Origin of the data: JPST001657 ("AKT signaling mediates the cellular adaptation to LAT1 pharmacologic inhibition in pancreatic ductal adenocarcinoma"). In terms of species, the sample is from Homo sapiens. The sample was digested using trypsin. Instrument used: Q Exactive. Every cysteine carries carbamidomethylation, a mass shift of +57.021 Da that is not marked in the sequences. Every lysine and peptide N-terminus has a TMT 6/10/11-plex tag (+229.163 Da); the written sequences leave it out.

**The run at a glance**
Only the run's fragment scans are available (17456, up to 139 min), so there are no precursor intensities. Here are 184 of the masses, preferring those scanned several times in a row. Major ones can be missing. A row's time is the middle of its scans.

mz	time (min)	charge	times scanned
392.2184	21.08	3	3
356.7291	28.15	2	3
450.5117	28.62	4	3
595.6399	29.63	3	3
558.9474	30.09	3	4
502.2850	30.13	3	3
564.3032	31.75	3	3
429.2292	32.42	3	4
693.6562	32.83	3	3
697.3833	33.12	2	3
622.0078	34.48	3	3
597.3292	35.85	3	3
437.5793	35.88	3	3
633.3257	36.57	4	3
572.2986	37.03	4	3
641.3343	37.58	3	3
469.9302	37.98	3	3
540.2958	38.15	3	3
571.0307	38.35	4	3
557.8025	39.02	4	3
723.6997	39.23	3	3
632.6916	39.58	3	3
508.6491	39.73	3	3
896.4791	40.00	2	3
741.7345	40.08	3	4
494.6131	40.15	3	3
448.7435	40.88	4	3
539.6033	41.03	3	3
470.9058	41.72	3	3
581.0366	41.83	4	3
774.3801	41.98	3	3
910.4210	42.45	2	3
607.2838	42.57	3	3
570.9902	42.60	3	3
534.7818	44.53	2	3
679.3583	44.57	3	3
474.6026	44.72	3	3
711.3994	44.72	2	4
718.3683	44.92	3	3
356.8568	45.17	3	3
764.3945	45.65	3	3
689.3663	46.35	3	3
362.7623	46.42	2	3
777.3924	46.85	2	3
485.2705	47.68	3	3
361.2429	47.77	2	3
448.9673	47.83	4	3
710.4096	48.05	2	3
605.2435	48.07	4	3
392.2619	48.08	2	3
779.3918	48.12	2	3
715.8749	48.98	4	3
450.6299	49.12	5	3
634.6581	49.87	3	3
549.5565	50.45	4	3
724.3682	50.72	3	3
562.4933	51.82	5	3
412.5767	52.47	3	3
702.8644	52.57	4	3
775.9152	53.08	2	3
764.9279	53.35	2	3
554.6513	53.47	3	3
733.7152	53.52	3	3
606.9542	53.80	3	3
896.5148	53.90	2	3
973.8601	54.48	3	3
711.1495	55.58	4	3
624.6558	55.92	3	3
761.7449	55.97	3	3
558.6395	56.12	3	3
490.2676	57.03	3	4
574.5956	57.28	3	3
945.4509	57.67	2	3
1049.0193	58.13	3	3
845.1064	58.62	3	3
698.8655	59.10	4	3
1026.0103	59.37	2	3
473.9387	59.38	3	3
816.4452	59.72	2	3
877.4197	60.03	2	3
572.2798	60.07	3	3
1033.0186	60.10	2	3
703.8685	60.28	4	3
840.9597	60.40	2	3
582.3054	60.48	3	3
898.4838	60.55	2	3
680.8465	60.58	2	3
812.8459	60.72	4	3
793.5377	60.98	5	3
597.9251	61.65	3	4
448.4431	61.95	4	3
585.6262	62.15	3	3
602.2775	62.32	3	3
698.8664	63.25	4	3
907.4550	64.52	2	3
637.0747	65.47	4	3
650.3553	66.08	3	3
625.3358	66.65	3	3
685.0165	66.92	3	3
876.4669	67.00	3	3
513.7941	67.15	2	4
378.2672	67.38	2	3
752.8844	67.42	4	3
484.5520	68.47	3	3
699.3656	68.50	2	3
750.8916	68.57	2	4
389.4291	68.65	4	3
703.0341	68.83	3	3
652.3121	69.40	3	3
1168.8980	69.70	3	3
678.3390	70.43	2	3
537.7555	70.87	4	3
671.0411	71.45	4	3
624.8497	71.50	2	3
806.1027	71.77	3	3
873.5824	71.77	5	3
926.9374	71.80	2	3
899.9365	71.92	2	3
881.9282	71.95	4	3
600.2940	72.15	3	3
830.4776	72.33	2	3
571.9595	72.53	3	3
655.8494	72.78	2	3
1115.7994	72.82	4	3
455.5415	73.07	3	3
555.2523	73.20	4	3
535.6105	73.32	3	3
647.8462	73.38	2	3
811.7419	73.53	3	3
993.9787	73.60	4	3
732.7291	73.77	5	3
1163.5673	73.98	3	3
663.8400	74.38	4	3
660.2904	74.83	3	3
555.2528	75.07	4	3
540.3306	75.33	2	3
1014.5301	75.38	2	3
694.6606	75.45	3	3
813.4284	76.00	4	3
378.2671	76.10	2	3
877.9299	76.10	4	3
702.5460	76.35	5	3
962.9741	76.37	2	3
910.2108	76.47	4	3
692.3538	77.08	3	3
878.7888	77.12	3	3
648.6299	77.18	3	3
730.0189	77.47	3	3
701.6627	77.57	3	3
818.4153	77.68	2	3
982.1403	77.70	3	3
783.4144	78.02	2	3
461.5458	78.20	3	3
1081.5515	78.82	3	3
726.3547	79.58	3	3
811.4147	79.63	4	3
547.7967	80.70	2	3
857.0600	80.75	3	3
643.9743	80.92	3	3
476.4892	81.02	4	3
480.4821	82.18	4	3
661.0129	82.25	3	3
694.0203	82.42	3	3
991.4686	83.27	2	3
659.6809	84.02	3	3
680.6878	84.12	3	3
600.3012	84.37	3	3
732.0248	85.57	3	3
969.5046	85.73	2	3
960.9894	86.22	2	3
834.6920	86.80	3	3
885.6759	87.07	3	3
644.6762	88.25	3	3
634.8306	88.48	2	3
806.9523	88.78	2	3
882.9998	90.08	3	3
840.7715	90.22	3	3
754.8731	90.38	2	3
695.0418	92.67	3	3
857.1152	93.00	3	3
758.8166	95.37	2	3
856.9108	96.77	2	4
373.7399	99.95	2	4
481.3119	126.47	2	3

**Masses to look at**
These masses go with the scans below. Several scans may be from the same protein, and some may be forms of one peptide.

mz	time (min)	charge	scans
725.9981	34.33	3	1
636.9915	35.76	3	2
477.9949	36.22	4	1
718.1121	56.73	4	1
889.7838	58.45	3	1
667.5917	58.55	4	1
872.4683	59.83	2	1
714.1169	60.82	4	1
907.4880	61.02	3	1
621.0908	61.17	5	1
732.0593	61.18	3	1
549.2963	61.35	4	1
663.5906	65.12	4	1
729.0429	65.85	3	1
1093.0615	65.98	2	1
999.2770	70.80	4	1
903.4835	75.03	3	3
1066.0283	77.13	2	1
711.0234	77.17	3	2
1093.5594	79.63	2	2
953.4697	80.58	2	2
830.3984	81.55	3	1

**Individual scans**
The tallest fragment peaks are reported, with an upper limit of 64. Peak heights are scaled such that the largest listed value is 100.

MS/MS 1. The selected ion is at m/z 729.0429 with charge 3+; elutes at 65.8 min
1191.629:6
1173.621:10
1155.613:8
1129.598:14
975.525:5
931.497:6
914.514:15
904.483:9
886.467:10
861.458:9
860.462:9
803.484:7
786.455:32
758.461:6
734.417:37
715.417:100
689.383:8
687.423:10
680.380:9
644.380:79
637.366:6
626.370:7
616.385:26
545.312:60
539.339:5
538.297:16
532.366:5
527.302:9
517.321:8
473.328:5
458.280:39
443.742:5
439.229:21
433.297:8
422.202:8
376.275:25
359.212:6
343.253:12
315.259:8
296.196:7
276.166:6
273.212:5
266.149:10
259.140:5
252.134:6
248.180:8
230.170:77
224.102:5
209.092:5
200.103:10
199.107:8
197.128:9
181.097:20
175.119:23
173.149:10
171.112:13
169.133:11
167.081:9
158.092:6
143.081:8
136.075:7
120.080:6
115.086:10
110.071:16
Top hit: IDSVAAQPTATS[Phospho]PVVYTR - 0.85; alternatively IDSVAAQPTAT[Phospho]SPVVYTR - 0.10
Source protein: Nuclear pore complex protein Nup153 (NUP153, P49790)
Identified fragments, assuming the first: 175.119 = y1, 276.166 = y2, 439.229 = y3, 538.297 = y4, 637.366 = y5, 734.417 = y6, 343.253 = b1, 458.280 = b2, 545.312 = b3, 644.380 = b4, 715.417 = b5, 786.455 = b6, 914.514 = b7, 158.092 = y1-NH3, 259.140 = y2-NH3, 422.202 = y3-NH3, 904.483 = y8-H3PO4, 975.525 = y9-H3PO4, 1173.621 = y11-H3PO4, 527.302 = b3-H2O, 626.370 = b4-H2O, 315.259 = a1, 517.321 = a3, 616.385 = a4, 687.423 = a5, 758.461 = a6, 115.086 = int. AA-CO, 143.081 = int. AA, 169.133 = int. PV-CO, 171.112 = int. VA, 181.097 = int. PT-H2O, 197.128 = int. PV, 199.107 = int. PT, 200.103 = int. AQ, 296.196 = int. PVV, 136.075 = imm Y, 230.170 = whole tag

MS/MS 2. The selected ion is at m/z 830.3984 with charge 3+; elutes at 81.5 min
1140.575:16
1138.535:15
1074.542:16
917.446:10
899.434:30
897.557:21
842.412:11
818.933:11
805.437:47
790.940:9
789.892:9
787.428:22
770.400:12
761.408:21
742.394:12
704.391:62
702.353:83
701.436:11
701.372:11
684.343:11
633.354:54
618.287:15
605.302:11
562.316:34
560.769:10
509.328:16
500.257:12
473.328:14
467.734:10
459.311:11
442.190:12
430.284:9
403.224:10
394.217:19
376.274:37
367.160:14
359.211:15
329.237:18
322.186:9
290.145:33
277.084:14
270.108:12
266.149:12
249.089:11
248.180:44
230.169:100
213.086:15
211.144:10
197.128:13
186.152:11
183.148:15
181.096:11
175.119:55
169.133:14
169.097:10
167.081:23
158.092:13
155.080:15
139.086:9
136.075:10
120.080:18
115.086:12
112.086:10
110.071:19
Top hit: none found

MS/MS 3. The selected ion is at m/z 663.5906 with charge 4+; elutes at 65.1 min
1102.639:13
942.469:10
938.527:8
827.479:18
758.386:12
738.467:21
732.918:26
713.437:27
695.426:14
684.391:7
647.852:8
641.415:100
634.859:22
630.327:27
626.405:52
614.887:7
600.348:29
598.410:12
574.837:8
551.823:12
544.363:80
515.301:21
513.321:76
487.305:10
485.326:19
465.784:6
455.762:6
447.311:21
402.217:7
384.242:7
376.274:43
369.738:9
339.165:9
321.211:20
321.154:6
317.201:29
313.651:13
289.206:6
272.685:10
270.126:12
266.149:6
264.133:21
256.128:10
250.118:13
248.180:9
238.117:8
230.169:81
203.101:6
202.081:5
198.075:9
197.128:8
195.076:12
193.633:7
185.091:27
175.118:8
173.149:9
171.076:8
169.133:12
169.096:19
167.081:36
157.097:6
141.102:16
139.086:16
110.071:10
Top hit: SPVLSNTTTEPASTMS[Phospho]PPPAK - 0.80; alternatively SPVLSNT[Phospho]TTEPASTMSPPPAK - 0.05; alternatively SPVLSNTTTEPAS[Phospho]TMSPPPAK - 0.05
Source protein: Ubiquitin carboxyl-terminal hydrolase 36 (USP36, Q9P275)
Identified fragments, assuming the first: 376.274 = y1, 447.311 = y2, 544.363 = y3, 272.685 = y3++, 641.415 = y4, 321.211 = y4++, 738.467 = y5, 369.738 = y5++, 317.201 = b1, 513.321 = b3, 626.405 = b4, 713.437 = b5, 827.479 = b6, 938.527 = y7-H3PO4, 647.852 = y11-H3PO4++, 695.426 = b5-H2O, 289.206 = a1, 485.326 = a3, 598.410 = a4, 141.102 = int. PA-CO, 169.096 = int. PA, 169.133 = int. PV-CO, 185.091 = int. TT-H2O, 197.128 = int. PV, 202.081 = int. SN, 203.101 = int. TT, 238.117 = int. PAS-H2O, 256.128 = int. PAS, 266.149 = int. PPA, 230.169 = whole tag

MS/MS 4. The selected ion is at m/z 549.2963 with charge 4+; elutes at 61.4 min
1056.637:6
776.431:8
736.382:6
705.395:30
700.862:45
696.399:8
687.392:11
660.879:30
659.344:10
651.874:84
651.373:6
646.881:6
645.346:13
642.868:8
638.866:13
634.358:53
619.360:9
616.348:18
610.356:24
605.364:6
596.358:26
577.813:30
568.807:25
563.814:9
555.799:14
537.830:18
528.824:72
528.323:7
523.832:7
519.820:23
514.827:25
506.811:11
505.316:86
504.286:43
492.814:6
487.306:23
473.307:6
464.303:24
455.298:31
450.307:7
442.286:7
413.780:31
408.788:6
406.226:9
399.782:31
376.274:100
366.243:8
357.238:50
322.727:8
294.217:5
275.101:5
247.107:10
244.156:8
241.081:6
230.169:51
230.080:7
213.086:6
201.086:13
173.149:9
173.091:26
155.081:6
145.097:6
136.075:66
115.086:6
Top hit: KGS[Phospho]ITEYTAAEEK - 0.98
Source protein: BCL2/adenovirus E1B 19 kDa protein-interacting protein 2 (BNIP2, Q12982)
Identified fragments: 376.274 = y1, 505.316 = y2, 634.358 = y3, 705.395 = y4, 776.431 = y5, 294.217 = b1++, 322.727 = b2++, 406.226 = b3++, 577.813 = b6++, 659.344 = b7++, 487.306 = y2-H2O, 244.156 = y2-H2O++, 616.348 = y3-H2O, 357.238 = b3-H3PO4++, 413.780 = b4-H3PO4++, 464.303 = b5-H3PO4++, 504.286 = b5-H2O++, 1056.637 = b6-H3PO4, 528.824 = b6-H3PO4++, 568.807 = b6-H2O++, 610.356 = b7-H3PO4++, 660.879 = b8-H3PO4++, 700.862 = b8-H2O++, 696.399 = b9-H3PO4++, 736.382 = b9-H2O++, 145.097 = int. TA-CO, 155.081 = int. TA-H2O, 173.091 = int. TA, 201.086 = int. AE, 136.075 = imm Y, 230.169 = whole tag

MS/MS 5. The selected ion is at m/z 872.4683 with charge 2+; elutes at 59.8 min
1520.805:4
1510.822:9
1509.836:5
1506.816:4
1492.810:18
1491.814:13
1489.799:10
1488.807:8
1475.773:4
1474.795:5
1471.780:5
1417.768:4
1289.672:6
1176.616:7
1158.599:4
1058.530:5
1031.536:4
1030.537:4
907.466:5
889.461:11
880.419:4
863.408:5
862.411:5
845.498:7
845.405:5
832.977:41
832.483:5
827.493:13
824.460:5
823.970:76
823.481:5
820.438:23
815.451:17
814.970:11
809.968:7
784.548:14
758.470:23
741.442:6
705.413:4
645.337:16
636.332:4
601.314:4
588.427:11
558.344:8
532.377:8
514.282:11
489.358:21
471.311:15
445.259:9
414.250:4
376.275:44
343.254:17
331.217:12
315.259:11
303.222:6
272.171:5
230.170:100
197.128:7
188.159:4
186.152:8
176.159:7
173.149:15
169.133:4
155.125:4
Top hit: TNS[Phospho]SSSSPVVLK - 0.55; alternatively TNSS[Phospho]SSSPVVLK - 0.15; alternatively TNSSSSS[Phospho]PVVLK - 0.15; alternatively TNSSS[Phospho]SSPVVLK - 0.05
Source protein: BRCA2-interacting transcriptional repressor EMSY (EMSY, Q7Z589)
Identified fragments, assuming the first: 376.275 = y1, 489.358 = y2, 588.427 = y3, 784.548 = y5, 331.217 = b1, 445.259 = b2, 514.282 = b3-H3PO4, 601.314 = b4-H3PO4, 862.411 = b7-H3PO4, 1058.530 = b9-H3PO4, 303.222 = a1, 823.481 = parent-H3PO4++, 230.170 = whole tag

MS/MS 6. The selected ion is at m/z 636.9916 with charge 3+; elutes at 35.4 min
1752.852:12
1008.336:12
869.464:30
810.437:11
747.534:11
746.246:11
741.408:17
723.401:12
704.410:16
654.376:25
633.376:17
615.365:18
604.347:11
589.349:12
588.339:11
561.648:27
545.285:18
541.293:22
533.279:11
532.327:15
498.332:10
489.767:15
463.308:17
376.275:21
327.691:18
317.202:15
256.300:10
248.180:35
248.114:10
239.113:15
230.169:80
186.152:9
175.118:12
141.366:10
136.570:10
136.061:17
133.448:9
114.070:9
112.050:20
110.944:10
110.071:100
Top hit: SHSLSQHTATS[Phospho]SK - 0.90
Source protein: Nuclear pore complex protein Nup153 (NUP153, P49790)
Identified fragments: 376.275 = y1, 463.308 = y2, 317.202 = b1, 541.293 = b3, 654.376 = b4, 327.691 = b4++, 741.408 = b5, 869.464 = b6, 532.327 = y3-H3PO4, 633.376 = y4-H3PO4, 704.410 = y5-H3PO4, 723.401 = b5-H2O, 545.285 = b8-H2O++, 239.113 = int. HT, 110.071 = imm H, 230.169 = whole tag

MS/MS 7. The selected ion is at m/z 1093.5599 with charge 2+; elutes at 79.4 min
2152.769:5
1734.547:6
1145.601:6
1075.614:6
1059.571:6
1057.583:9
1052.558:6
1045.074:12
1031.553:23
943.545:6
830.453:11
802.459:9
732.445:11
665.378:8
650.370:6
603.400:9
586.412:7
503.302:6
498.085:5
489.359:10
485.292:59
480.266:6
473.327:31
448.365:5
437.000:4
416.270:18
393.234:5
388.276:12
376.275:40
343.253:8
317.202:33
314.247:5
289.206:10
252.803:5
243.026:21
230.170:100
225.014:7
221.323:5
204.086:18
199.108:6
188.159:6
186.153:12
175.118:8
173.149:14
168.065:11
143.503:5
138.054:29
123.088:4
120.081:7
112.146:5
Top hit: SVS[Phospho]PTFLNPSDENLK - 0.50; alternatively SVSPT[Phospho]FLNPSDENLK - 0.50
Source protein: A-kinase anchor protein 11 (AKAP11, Q9UKA4)
Identified fragments, assuming the first: 376.275 = y1, 489.359 = y2, 603.400 = y3, 732.445 = y4, 1031.553 = y7, 1145.601 = y8, 317.202 = b1, 416.270 = b2, 485.292 = b3-H3PO4, 830.453 = b6-H3PO4, 943.545 = b7-H3PO4, 1057.583 = b8-H3PO4, 289.206 = a1, 388.276 = a2, 120.081 = imm F, 230.170 = whole tag

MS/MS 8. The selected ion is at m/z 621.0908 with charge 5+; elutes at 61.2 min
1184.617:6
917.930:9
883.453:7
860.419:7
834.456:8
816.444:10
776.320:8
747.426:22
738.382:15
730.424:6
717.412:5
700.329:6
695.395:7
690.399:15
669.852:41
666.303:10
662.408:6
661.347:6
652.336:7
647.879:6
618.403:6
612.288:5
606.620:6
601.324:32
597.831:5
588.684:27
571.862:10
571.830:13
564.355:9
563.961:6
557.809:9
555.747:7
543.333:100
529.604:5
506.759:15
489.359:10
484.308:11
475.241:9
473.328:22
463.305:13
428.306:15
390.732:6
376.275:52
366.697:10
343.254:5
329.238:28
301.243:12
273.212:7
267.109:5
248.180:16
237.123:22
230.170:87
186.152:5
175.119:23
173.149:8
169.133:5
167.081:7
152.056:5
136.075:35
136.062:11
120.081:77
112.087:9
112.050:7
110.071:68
Top hit: VVDFGSATYDDEHHSTLVS[Phospho]TRHYR - 0.40; alternatively VVDFGSATYDDEHHST[Phospho]LVSTRHYR - 0.35; alternatively VVDFGSATYDDEHHSTLVST[Phospho]RHYR - 0.10; alternatively VVDFGSATYDDEHHS[Phospho]TLVSTRHYR - 0.10
Source protein: Dual specificity protein kinase CLK1 (CLK1, P49759) (or a close relative)
Identified fragments, assuming the first: 175.119 = y1, 475.241 = y3, 366.697 = y5++, 329.238 = b1, 428.306 = b2, 543.333 = b3, 690.399 = b4, 747.426 = b5, 834.456 = b6, 557.809 = y9-H3PO4++, 601.324 = y10-H3PO4++, 669.852 = y11-H3PO4++, 738.382 = y12-H3PO4++, 860.419 = y14-H3PO4++, 917.930 = y15-H3PO4++, 816.444 = b6-H2O, 301.243 = a1, 662.408 = a4, 267.109 = int. EH, 110.071 = imm H, 112.087 = imm R-NH3, 120.081 = imm F, 136.075 = imm Y, 230.170 = whole tag

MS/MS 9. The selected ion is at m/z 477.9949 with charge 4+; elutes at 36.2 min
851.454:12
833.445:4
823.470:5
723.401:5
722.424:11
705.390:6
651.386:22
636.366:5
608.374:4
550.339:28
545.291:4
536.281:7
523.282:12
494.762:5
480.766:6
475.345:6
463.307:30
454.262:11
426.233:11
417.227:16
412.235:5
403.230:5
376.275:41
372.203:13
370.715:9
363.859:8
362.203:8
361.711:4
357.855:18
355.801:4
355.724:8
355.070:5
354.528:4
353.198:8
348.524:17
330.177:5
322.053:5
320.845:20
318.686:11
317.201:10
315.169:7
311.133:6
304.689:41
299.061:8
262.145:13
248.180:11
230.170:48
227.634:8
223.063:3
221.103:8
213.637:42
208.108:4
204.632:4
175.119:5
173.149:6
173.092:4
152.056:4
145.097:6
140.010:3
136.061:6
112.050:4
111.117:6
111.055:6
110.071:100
Same neutral mass as scan 6, at another charge. A modification may sit on another residue here, which would move the fragments between the two sites. The peaks in common include scan 6's b1, y1 and y2.
Top hit: SHS[Phospho]LSQHTATSSK - 0.99
Source protein: Nuclear pore complex protein Nup153 (NUP153, P49790)
Identified fragments: 376.275 = y1, 463.307 = y2, 550.339 = y3, 651.386 = y4, 722.424 = y5, 361.711 = y5++, 823.470 = y6, 412.235 = y6++, 480.766 = y7++, 320.845 = y7+++, 317.201 = b1, 454.262 = b2, 227.634 = b2++, 311.133 = b3++, 705.390 = y5-NH3, 353.198 = y5-NH3++, 403.230 = y6-H2O++, 536.281 = y8-NH3++, 523.282 = b3-H3PO4, 262.145 = b3-H3PO4++, 636.366 = b4-H3PO4, 318.686 = b4-H3PO4++, 723.401 = b5-H3PO4, 362.203 = b5-H3PO4++, 851.454 = b6-H3PO4, 426.233 = b6-H3PO4++, 494.762 = b7-H3PO4++, 145.097 = int. TA-CO, 173.092 = int. TA, 110.071 = imm H, 230.170 = whole tag

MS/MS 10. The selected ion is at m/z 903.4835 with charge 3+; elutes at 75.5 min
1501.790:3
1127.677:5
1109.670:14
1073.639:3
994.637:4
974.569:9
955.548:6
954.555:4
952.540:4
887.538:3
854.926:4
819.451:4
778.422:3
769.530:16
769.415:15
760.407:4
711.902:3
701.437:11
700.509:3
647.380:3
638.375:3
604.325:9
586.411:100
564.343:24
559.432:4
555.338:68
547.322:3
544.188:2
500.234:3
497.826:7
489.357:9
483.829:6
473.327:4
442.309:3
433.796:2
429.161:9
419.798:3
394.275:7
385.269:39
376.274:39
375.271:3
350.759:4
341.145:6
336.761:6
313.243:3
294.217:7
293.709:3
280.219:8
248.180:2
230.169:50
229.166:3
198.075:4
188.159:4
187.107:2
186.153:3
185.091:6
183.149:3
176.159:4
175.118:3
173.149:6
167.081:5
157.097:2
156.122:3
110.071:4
Top hit: KLS[Phospho]PQDPSEDVSSVDPLK - 0.99
Source protein: HCLS1-binding protein 3 (HS1BP3, Q53T59)
Identified fragments: 376.274 = y1, 489.357 = y2, 586.411 = y3, 293.709 = y3++, 701.437 = y4, 887.538 = y6, 974.569 = y7, 1073.639 = y8, 1501.790 = y12, 294.217 = b1++, 700.509 = b2, 350.759 = b2++, 604.325 = b6++, 769.530 = b3-H3PO4, 385.269 = b3-H3PO4++, 433.796 = b4-H3PO4++, 994.637 = b5-H3PO4, 497.826 = b5-H3PO4++, 1109.670 = b6-H3PO4, 555.338 = b6-H3PO4++, 647.380 = b8-H3PO4++, 711.902 = b9-H3PO4++, 769.415 = b10-H3PO4++, 559.432 = a1, 157.097 = int. PS-CO, 167.081 = int. PS-H2O, 185.091 = int. PS, 187.107 = int. VS, 341.145 = int. PQD, 429.161 = int. DPSE, 230.169 = whole tag

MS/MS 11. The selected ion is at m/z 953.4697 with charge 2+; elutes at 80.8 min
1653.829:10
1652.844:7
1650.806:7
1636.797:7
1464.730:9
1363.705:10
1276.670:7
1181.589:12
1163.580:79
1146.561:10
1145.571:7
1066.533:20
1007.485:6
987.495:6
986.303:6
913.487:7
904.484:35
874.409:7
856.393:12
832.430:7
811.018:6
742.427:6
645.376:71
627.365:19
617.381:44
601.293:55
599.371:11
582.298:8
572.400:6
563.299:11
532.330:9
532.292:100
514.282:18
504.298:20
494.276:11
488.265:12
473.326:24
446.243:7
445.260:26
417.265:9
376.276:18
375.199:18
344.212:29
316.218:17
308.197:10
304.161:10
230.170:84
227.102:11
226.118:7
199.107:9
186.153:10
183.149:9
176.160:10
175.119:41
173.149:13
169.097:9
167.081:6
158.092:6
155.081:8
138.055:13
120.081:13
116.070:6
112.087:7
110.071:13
Top hit: NTSLPPLWS[Phospho]PEAER - 0.99
Source protein: Nuclear pore complex protein Nup153 (NUP153, P49790)
Identified fragments: 175.119 = y1, 304.161 = y2, 375.199 = y3, 601.293 = y5, 344.212 = b1, 445.260 = b2, 532.292 = b3, 645.376 = b4, 742.427 = b5, 158.092 = y1-NH3, 856.393 = y7-H3PO4, 1066.533 = y9-H3PO4, 1163.580 = y10-H3PO4, 582.298 = y10-H3PO4++, 1276.670 = y11-H3PO4, 1363.705 = y12-H3PO4, 514.282 = b3-H2O, 627.365 = b4-H2O, 316.218 = a1, 417.265 = a2, 504.298 = a3, 617.381 = a4, 904.484 = parent-H3PO4++, 199.107 = int. PE-CO, 227.102 = int. PE, 308.197 = int. LPP, 494.276 = int. PPLW, 112.087 = imm R-NH3, 230.170 = whole tag

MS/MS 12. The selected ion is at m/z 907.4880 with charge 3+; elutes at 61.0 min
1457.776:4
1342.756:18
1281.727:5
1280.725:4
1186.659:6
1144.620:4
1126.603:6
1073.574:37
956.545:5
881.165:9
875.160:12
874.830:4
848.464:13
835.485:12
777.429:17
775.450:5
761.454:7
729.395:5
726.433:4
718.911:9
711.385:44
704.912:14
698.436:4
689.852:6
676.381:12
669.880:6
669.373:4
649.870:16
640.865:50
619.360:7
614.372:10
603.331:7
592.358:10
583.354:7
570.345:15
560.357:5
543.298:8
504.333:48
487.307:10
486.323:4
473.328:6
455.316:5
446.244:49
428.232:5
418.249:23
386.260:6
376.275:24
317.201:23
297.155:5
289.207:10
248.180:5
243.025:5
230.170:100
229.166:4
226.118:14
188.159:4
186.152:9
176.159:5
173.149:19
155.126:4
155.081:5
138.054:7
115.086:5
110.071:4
Top hit: SEPVS[Phospho]PKN[Deamidated]GVLPQATGDQK - 0.90
Source protein: Chromodomain-helicase-DNA-binding protein 9 (CHD9, Q3L8U1)
Identified fragments: 376.275 = y1, 504.333 = y2, 619.360 = y3, 676.381 = y4, 777.429 = y5, 848.464 = y6, 1073.574 = y8, 1186.659 = y9, 1342.756 = y11, 1457.776 = y12, 729.395 = y12++, 956.545 = y14++, 317.201 = b1, 446.244 = b2, 543.298 = b3, 689.852 = b8++, 486.323 = y2-H2O, 487.307 = y2-NH3, 428.232 = b2-H2O, 711.385 = b5-H3PO4, 583.354 = b7-H3PO4++, 1280.725 = b8-H3PO4, 640.865 = b8-H3PO4++, 669.373 = b9-H3PO4++, 718.911 = b10-H3PO4++, 775.450 = b11-H3PO4++, 289.207 = a1, 418.249 = a2, 874.830 = parent-H3PO4+++, 226.118 = int. PQ, 297.155 = int. PQA, 455.316 = int. PK, 570.345 = int. PKN[Deamidated], 726.433 = int. PKN[Deamidated]GV, 230.170 = whole tag, 669.880 = b9-H3PO4++ 13C, 875.160 = parent-H3PO4+++ 13C, 1281.727 = b8-H3PO4 13C

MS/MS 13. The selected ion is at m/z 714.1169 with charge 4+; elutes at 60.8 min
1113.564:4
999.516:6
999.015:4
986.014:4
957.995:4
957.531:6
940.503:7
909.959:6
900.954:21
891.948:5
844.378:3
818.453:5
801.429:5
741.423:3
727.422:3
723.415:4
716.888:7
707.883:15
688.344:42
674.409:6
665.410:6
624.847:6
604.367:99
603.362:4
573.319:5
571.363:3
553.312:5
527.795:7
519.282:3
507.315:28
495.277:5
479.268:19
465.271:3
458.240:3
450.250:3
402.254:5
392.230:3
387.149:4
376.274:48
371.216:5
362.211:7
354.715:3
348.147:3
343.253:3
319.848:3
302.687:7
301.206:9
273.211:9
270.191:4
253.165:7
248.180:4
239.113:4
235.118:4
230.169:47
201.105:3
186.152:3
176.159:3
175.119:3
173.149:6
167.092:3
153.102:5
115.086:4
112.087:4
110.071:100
Top hit: ATGNDLRPPPPS[Phospho]PSSDLTHPMK - 0.70; alternatively ATGNDLRPPPPSPSS[Phospho]DLTHPMK - 0.15; alternatively ATGNDLRPPPPSPS[Phospho]SDLTHPMK - 0.10
Source protein: Ubiquitin carboxyl-terminal hydrolase 36 (USP36, Q9P275)
Identified fragments, assuming the first: 376.274 = y1, 507.315 = y2, 604.367 = y3, 302.687 = y3++, 741.423 = y4, 371.216 = y4++, 301.206 = b1, 402.254 = b2, 573.319 = b4, 688.344 = b5, 801.429 = b6, 957.531 = b7, 479.268 = b7++, 527.795 = b8++, 624.847 = b10++, 723.415 = y4-H2O, 940.503 = b7-NH3, 519.282 = b8-NH3++, 707.883 = b12-H3PO4++, 900.954 = b16-H3PO4++, 273.211 = a1, 235.118 = int. HP, 239.113 = int. TH, 270.191 = int. LR, 387.149 = int. PSSD, 110.071 = imm H, 112.087 = imm R-NH3, 230.169 = whole tag

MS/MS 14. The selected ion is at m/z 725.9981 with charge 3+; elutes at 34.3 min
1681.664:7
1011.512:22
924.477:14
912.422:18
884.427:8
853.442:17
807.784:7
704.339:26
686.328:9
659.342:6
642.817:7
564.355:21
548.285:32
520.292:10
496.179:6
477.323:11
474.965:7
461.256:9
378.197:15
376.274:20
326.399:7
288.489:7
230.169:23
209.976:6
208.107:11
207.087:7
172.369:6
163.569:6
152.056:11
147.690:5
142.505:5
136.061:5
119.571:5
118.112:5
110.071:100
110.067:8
Top hit: GSSSSS[Phospho]PEHSASSDSTK - 0.75; alternatively GSSSS[Phospho]SPEHSASSDSTK - 0.20
Source protein: Ubiquitin carboxyl-terminal hydrolase 36 (USP36, Q9P275)
Identified fragments, assuming the first: 376.274 = y1, 477.323 = y2, 564.355 = y3, 853.442 = y6, 924.477 = y7, 1011.512 = y8, 461.256 = b3, 548.285 = b4, 704.339 = b6-H3PO4, 1681.664 = b15-H2O, 520.292 = a4, 110.071 = imm H, 230.169 = whole tag

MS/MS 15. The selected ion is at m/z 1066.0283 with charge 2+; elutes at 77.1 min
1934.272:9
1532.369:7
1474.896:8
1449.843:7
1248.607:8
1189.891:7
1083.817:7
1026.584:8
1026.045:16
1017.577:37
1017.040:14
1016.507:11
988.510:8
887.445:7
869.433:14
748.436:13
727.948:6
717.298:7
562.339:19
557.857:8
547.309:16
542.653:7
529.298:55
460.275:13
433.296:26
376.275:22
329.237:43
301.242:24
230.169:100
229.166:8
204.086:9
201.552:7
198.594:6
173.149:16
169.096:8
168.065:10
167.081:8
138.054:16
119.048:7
Top hit: VMS[Phospho]PENFPTASVEGK - 0.99
Source protein: Chromodomain-helicase-DNA-binding protein 9 (CHD9, Q3L8U1)
Identified fragments: 376.275 = y1, 433.296 = y2, 562.339 = y3, 748.436 = y5, 1017.577 = y8, 329.237 = b1, 460.275 = b2, 529.298 = b3-H3PO4, 869.433 = b6-H3PO4, 1016.507 = b7-H3PO4, 301.242 = a1, 1017.040 = parent-H3PO4++, 230.169 = whole tag

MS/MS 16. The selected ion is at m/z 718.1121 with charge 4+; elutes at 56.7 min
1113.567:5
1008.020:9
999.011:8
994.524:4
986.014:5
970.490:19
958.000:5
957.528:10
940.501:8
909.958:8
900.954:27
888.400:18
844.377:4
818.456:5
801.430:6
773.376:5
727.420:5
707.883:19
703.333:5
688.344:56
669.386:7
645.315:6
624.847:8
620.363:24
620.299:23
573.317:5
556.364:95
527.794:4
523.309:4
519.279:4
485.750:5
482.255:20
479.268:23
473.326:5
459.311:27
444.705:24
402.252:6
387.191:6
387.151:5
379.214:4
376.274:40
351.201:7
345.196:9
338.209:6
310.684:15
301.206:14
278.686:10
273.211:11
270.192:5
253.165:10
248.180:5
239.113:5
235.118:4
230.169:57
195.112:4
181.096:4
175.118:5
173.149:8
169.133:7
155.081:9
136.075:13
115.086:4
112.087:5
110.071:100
Top hit: ATGNDLRPPPPS[Phospho]PSSDLTHPM[Oxidation]K - 0.95
Source protein: Ubiquitin carboxyl-terminal hydrolase 36 (USP36, Q9P275)
Identified fragments: 376.274 = y1, 523.309 = y2, 620.363 = y3, 310.684 = y3++, 379.214 = y4++, 301.206 = b1, 402.252 = b2, 573.317 = b4, 688.344 = b5, 801.430 = b6, 957.528 = b7, 479.268 = b7++, 527.794 = b8++, 624.847 = b10++, 459.311 = y2-CH4SO, 556.364 = y3-CH4SO, 278.686 = y3-CH4SO++, 986.014 = y16-H3PO4++, 940.501 = b7-NH3, 519.279 = b8-NH3++, 707.883 = b12-H3PO4++, 900.954 = b16-H3PO4++, 1008.020 = b18-H3PO4++, 273.211 = a1, 195.112 = int. PP, 235.118 = int. HP, 239.113 = int. TH, 270.192 = int. LR, 387.151 = int. PSSD, 110.071 = imm H, 112.087 = imm R-NH3, 230.169 = whole tag

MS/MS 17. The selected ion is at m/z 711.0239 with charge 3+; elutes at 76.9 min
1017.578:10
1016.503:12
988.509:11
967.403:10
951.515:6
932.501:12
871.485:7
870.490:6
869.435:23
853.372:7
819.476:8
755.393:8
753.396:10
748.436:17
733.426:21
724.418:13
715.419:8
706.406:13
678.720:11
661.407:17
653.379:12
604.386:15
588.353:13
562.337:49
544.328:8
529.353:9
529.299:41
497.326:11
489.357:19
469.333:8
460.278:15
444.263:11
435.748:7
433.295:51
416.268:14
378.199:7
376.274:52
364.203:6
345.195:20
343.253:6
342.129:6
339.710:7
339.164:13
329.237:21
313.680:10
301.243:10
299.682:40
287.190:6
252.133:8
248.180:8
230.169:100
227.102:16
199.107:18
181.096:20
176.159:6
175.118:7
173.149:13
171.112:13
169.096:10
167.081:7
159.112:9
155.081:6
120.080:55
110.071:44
Same neutral mass as scan 15, in a different charge state and at about the same time. Shared peaks include that scan's b1, b2, y1, y2, y3, y5 and y8.
Top hit: VMS[Phospho]PENFPTASVEGK - 0.99
Source protein: Chromodomain-helicase-DNA-binding protein 9 (CHD9, Q3L8U1)
Identified fragments: 376.274 = y1, 433.295 = y2, 562.337 = y3, 661.407 = y4, 748.436 = y5, 819.476 = y6, 1017.578 = y8, 329.237 = b1, 460.278 = b2, 853.372 = b5, 967.403 = b6, 416.268 = y2-NH3, 544.328 = y3-H2O, 529.299 = b3-H3PO4, 755.393 = b5-H3PO4, 869.435 = b6-H3PO4, 1016.503 = b7-H3PO4, 301.243 = a1, 171.112 = int. PT-CO, 181.096 = int. PT-H2O, 199.107 = int. PT, 227.102 = int. PE, 120.080 = imm F, 230.169 = whole tag

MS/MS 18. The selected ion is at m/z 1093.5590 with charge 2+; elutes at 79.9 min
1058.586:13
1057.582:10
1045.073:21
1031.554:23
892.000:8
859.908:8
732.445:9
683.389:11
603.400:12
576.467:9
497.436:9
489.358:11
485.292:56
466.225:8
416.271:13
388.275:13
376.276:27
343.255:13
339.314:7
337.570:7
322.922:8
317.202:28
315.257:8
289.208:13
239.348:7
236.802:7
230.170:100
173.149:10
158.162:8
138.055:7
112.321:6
Top hit: SVS[Phospho]PTFLNPSDENLK - 0.95
Source protein: A-kinase anchor protein 11 (AKAP11, Q9UKA4)
Identified fragments: 376.276 = y1, 489.358 = y2, 603.400 = y3, 732.445 = y4, 1031.554 = y7, 317.202 = b1, 416.271 = b2, 485.292 = b3-H3PO4, 683.389 = b5-H3PO4, 1057.582 = b8-H3PO4, 289.208 = a1, 388.275 = a2, 230.170 = whole tag, 1058.586 = b8-H3PO4 13C

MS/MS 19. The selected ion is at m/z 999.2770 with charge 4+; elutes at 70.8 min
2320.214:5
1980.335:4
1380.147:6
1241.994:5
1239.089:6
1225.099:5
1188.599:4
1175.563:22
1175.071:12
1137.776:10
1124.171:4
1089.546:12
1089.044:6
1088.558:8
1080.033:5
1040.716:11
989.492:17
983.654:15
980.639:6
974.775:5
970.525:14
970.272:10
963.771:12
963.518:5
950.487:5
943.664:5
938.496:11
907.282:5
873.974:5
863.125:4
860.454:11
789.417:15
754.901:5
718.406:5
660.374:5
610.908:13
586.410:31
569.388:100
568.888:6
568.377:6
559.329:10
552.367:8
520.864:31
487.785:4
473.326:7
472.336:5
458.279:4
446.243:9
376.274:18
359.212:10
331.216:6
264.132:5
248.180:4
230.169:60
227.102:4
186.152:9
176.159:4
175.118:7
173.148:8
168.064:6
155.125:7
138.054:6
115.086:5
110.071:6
Top hit: ESLTEAEVATEKEGEDGDQPTT[Phospho]PPKPLK via the M+1 peak - 0.98
Source protein: DNA ligase 1 (LIG1, P18858)
Identified fragments: 376.274 = y1, 586.410 = y3, 943.664 = y4, 472.336 = y4++, 1040.716 = y5, 520.864 = y5++, 1137.776 = y6, 569.388 = y6++, 359.212 = b1, 446.243 = b2, 559.329 = b3, 660.374 = b4, 789.417 = b5, 860.454 = b6, 989.492 = b7, 1088.558 = b8, 873.974 = b12++, 938.496 = b13++, 1089.044 = b16++, 1175.071 = b18++, 1239.089 = b19++, 610.908 = y7-H3PO4++, 1080.033 = b16-H2O++, 331.216 = a1, 552.367 = int. PPK, 230.169 = whole tag, 1089.546 = b16++ 13C, 1175.563 = b18++ 13C

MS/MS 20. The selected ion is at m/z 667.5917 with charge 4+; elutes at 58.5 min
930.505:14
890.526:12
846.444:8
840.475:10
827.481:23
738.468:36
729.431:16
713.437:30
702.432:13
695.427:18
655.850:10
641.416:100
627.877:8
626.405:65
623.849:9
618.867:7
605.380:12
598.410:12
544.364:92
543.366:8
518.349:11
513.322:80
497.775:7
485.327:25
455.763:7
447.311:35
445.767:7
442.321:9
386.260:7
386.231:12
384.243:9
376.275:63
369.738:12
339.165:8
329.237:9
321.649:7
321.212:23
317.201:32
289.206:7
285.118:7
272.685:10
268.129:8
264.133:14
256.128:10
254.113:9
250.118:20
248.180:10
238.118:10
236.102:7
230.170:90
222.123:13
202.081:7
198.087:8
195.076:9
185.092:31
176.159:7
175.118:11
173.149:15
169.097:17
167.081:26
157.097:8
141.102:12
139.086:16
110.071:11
Top hit: SPVLSNT[Phospho]TTEPASTM[Oxidation]SPPPAK - 0.35; alternatively SPVLSNTTTEPASTM[Oxidation]S[Phospho]PPPAK - 0.30; alternatively SPVLSNTTTEPAS[Phospho]TM[Oxidation]SPPPAK - 0.10; alternatively SPVLSNTTTEPAST[Phospho]M[Oxidation]SPPPAK - 0.10
Source protein: Ubiquitin carboxyl-terminal hydrolase 36 (USP36, Q9P275)
Identified fragments, assuming the first: 376.275 = y1, 447.311 = y2, 544.364 = y3, 272.685 = y3++, 641.416 = y4, 321.212 = y4++, 738.468 = y5, 369.738 = y5++, 317.201 = b1, 513.322 = b3, 626.405 = b4, 713.437 = b5, 827.481 = b6, 655.850 = y11-H2O++, 695.427 = b5-H2O, 289.206 = a1, 386.260 = a2, 485.327 = a3, 598.410 = a4, 141.102 = int. PA-CO, 157.097 = int. SP-CO, 167.081 = int. SP-H2O, 169.097 = int. PA, 185.092 = int. SP, 202.081 = int. SN, 238.118 = int. PAS-H2O, 256.128 = int. PAS, 230.170 = whole tag

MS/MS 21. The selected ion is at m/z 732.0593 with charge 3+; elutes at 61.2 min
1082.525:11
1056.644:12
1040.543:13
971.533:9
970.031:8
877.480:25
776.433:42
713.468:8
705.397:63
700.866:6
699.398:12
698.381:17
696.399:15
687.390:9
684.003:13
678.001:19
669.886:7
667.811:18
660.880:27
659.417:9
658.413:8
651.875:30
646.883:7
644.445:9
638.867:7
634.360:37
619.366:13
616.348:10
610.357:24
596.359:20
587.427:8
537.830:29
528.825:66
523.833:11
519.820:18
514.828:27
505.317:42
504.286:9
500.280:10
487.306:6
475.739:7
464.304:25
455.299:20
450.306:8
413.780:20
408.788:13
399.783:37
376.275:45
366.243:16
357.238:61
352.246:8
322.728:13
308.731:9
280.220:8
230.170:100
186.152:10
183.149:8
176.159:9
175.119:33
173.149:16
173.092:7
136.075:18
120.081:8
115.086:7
The same neutral mass as scan 4, at another charge and at about the same time. The peaks in common include scan 4's b2++, y1, y2, y3, y4 and y5.
Top hit: KGS[Phospho]ITEYTAAEEK - 0.95
Source protein: BCL2/adenovirus E1B 19 kDa protein-interacting protein 2 (BNIP2, Q12982)
Identified fragments: 376.275 = y1, 505.317 = y2, 634.360 = y3, 705.397 = y4, 776.433 = y5, 877.480 = y6, 1040.543 = y7, 587.427 = b1, 644.445 = b2, 322.728 = b2++, 487.306 = y2-H2O, 616.348 = y3-H2O, 687.390 = y4-H2O, 713.468 = b3-H3PO4, 357.238 = b3-H3PO4++, 413.780 = b4-H3PO4++, 464.304 = b5-H3PO4++, 504.286 = b5-H2O++, 1056.644 = b6-H3PO4, 528.825 = b6-H3PO4++, 610.357 = b7-H3PO4++, 660.880 = b8-H3PO4++, 700.866 = b8-H2O++, 696.399 = b9-H3PO4++, 699.398 = parent-H3PO4+++, 173.092 = int. TA, 136.075 = imm Y, 230.170 = whole tag

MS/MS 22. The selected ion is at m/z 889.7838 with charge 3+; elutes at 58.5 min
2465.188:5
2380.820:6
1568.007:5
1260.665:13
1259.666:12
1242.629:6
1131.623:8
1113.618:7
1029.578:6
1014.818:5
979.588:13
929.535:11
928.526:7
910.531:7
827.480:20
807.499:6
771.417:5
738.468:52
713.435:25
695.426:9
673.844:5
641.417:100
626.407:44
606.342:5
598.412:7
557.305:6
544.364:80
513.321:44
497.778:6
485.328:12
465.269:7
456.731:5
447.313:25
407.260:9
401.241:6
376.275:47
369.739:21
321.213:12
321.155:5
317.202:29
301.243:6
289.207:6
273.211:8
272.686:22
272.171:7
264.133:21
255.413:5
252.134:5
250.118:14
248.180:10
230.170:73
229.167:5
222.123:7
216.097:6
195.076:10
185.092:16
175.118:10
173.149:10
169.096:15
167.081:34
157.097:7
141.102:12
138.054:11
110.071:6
Top hit: SPVLSNTTTEPASTM[Oxidation]S[Phospho]PPPAK - 0.85; alternatively SPVLSNTTTEPAS[Phospho]TM[Oxidation]SPPPAK - 0.10; alternatively SPVLSNTTTEPAST[Phospho]M[Oxidation]SPPPAK - 0.05
Source protein: Ubiquitin carboxyl-terminal hydrolase 36 (USP36, Q9P275)
Identified fragments, assuming the first: 376.275 = y1, 447.313 = y2, 544.364 = y3, 272.686 = y3++, 641.417 = y4, 321.213 = y4++, 738.468 = y5, 369.739 = y5++, 317.202 = b1, 513.321 = b3, 626.407 = b4, 713.435 = b5, 827.480 = b6, 928.526 = b7, 1029.578 = b8, 1259.666 = b10, 695.426 = b5-H2O, 1242.629 = b10-NH3, 289.207 = a1, 485.328 = a3, 598.412 = a4, 141.102 = int. PA-CO, 169.096 = int. PA, 216.097 = int. NT, 230.170 = whole tag, 1260.665 = b10 13C

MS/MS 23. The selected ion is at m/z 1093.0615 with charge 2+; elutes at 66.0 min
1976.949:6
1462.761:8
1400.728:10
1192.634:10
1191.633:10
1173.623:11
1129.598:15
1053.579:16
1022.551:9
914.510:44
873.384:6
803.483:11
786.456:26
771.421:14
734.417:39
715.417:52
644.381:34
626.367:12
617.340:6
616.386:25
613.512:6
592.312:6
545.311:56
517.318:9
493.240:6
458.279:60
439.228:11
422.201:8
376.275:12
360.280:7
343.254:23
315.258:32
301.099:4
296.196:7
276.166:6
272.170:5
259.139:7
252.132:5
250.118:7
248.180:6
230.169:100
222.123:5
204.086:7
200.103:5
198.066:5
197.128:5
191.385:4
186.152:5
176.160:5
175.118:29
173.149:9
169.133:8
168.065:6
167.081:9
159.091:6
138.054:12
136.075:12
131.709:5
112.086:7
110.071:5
The same neutral mass as scan 1, at another charge and at about the same time. The peaks in common include that scan's b4, b5, b6, b7, y1, y2, y3 and y6.
Top hit: IDSVAAQPTATS[Phospho]PVVYTR - 0.80; alternatively IDSVAAQPT[Phospho]ATSPVVYTR - 0.10; alternatively IDSVAAQPTAT[Phospho]SPVVYTR - 0.05
Source protein: Nuclear pore complex protein Nup153 (NUP153, P49790)
Identified fragments, assuming the first: 175.118 = y1, 276.166 = y2, 439.228 = y3, 734.417 = y6, 343.254 = b1, 458.279 = b2, 545.311 = b3, 644.381 = b4, 715.417 = b5, 786.456 = b6, 914.510 = b7, 259.139 = y2-NH3, 422.201 = y3-NH3, 1173.623 = y11-H3PO4, 626.367 = b4-H2O, 315.258 = a1, 517.318 = a3, 616.386 = a4, 169.133 = int. PV-CO, 197.128 = int. PV, 200.103 = int. AQ, 296.196 = int. PVV, 112.086 = imm R-NH3, 136.075 = imm Y, 230.169 = whole tag

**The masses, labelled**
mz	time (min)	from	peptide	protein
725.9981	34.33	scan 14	GSSSSS[Phospho]PEHSASSDSTK (site uncertain)	USP36
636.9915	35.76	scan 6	SHSLSQHTATS[Phospho]SK	NUP153
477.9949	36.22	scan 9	SHS[Phospho]LSQHTATSSK	NUP153
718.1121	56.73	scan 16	ATGNDLRPPPPS[Phospho]PSSDLTHPM[Oxidation]K	USP36
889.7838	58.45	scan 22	SPVLSNTTTEPASTM[Oxidation]S[Phospho]PPPAK (site uncertain)	USP36
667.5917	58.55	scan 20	SPVLSNT[Phospho]TTEPASTM[Oxidation]SPPPAK (site uncertain)	USP36
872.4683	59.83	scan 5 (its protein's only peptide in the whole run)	TNS[Phospho]SSSSPVVLK (site uncertain)	EMSY (rests on one peptide)
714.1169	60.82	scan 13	ATGNDLRPPPPS[Phospho]PSSDLTHPMK (site uncertain)	USP36
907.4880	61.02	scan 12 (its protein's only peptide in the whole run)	SEPVS[Phospho]PKN[Deamidated]GVLPQATGDQK	CHD9 (rests on one peptide)
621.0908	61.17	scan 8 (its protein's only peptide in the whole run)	VVDFGSATYDDEHHSTLVS[Phospho]TRHYR (site uncertain)	CLK1 (or a close relative) (rests on one peptide)
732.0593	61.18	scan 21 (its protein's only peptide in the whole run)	KGS[Phospho]ITEYTAAEEK	BNIP2 (rests on one peptide)
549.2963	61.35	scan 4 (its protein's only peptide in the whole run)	KGS[Phospho]ITEYTAAEEK	BNIP2 (rests on one peptide)
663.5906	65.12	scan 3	SPVLSNTTTEPASTMS[Phospho]PPPAK (site uncertain)	USP36
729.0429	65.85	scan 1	IDSVAAQPTATS[Phospho]PVVYTR (site uncertain)	NUP153
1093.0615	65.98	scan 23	IDSVAAQPTATS[Phospho]PVVYTR (site uncertain)	NUP153
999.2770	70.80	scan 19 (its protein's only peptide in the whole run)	ESLTEAEVATEKEGEDGDQPTT[Phospho]PPKPLK via the M+1 peak	LIG1 (rests on one peptide)
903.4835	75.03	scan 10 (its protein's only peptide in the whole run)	KLS[Phospho]PQDPSEDVSSVDPLK	HS1BP3 (rests on one peptide)
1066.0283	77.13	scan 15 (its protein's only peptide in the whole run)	VMS[Phospho]PENFPTASVEGK	CHD9 (rests on one peptide)
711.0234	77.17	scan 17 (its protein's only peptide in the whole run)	VMS[Phospho]PENFPTASVEGK	CHD9 (rests on one peptide)
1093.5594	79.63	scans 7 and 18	SVS[Phospho]PTFLNPSDENLK	AKAP11
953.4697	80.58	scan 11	NTSLPPLWS[Phospho]PEAER	NUP153
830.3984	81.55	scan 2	no label	-

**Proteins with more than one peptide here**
- Scans 1, 6, 9, 11 and 23: 3 peptides of Nuclear pore complex protein Nup153 (NUP153, P49790). These scans cover residues 201-227 and 622-639 of its 1475 residues.
- Scans 3, 13, 14, 16, 20 and 22: 3 peptides of Ubiquitin carboxyl-terminal hydrolase 36 (USP36, Q9P275). These scans cover residues 609-625, 667-687 and 702-723 of its 1123 residues.
- Scans 12, 15 and 17: 2 peptides of Chromodomain-helicase-DNA-binding protein 9 (CHD9, Q3L8U1). These scans cover residues 548-562 and 2075-2093 of its 2897 residues.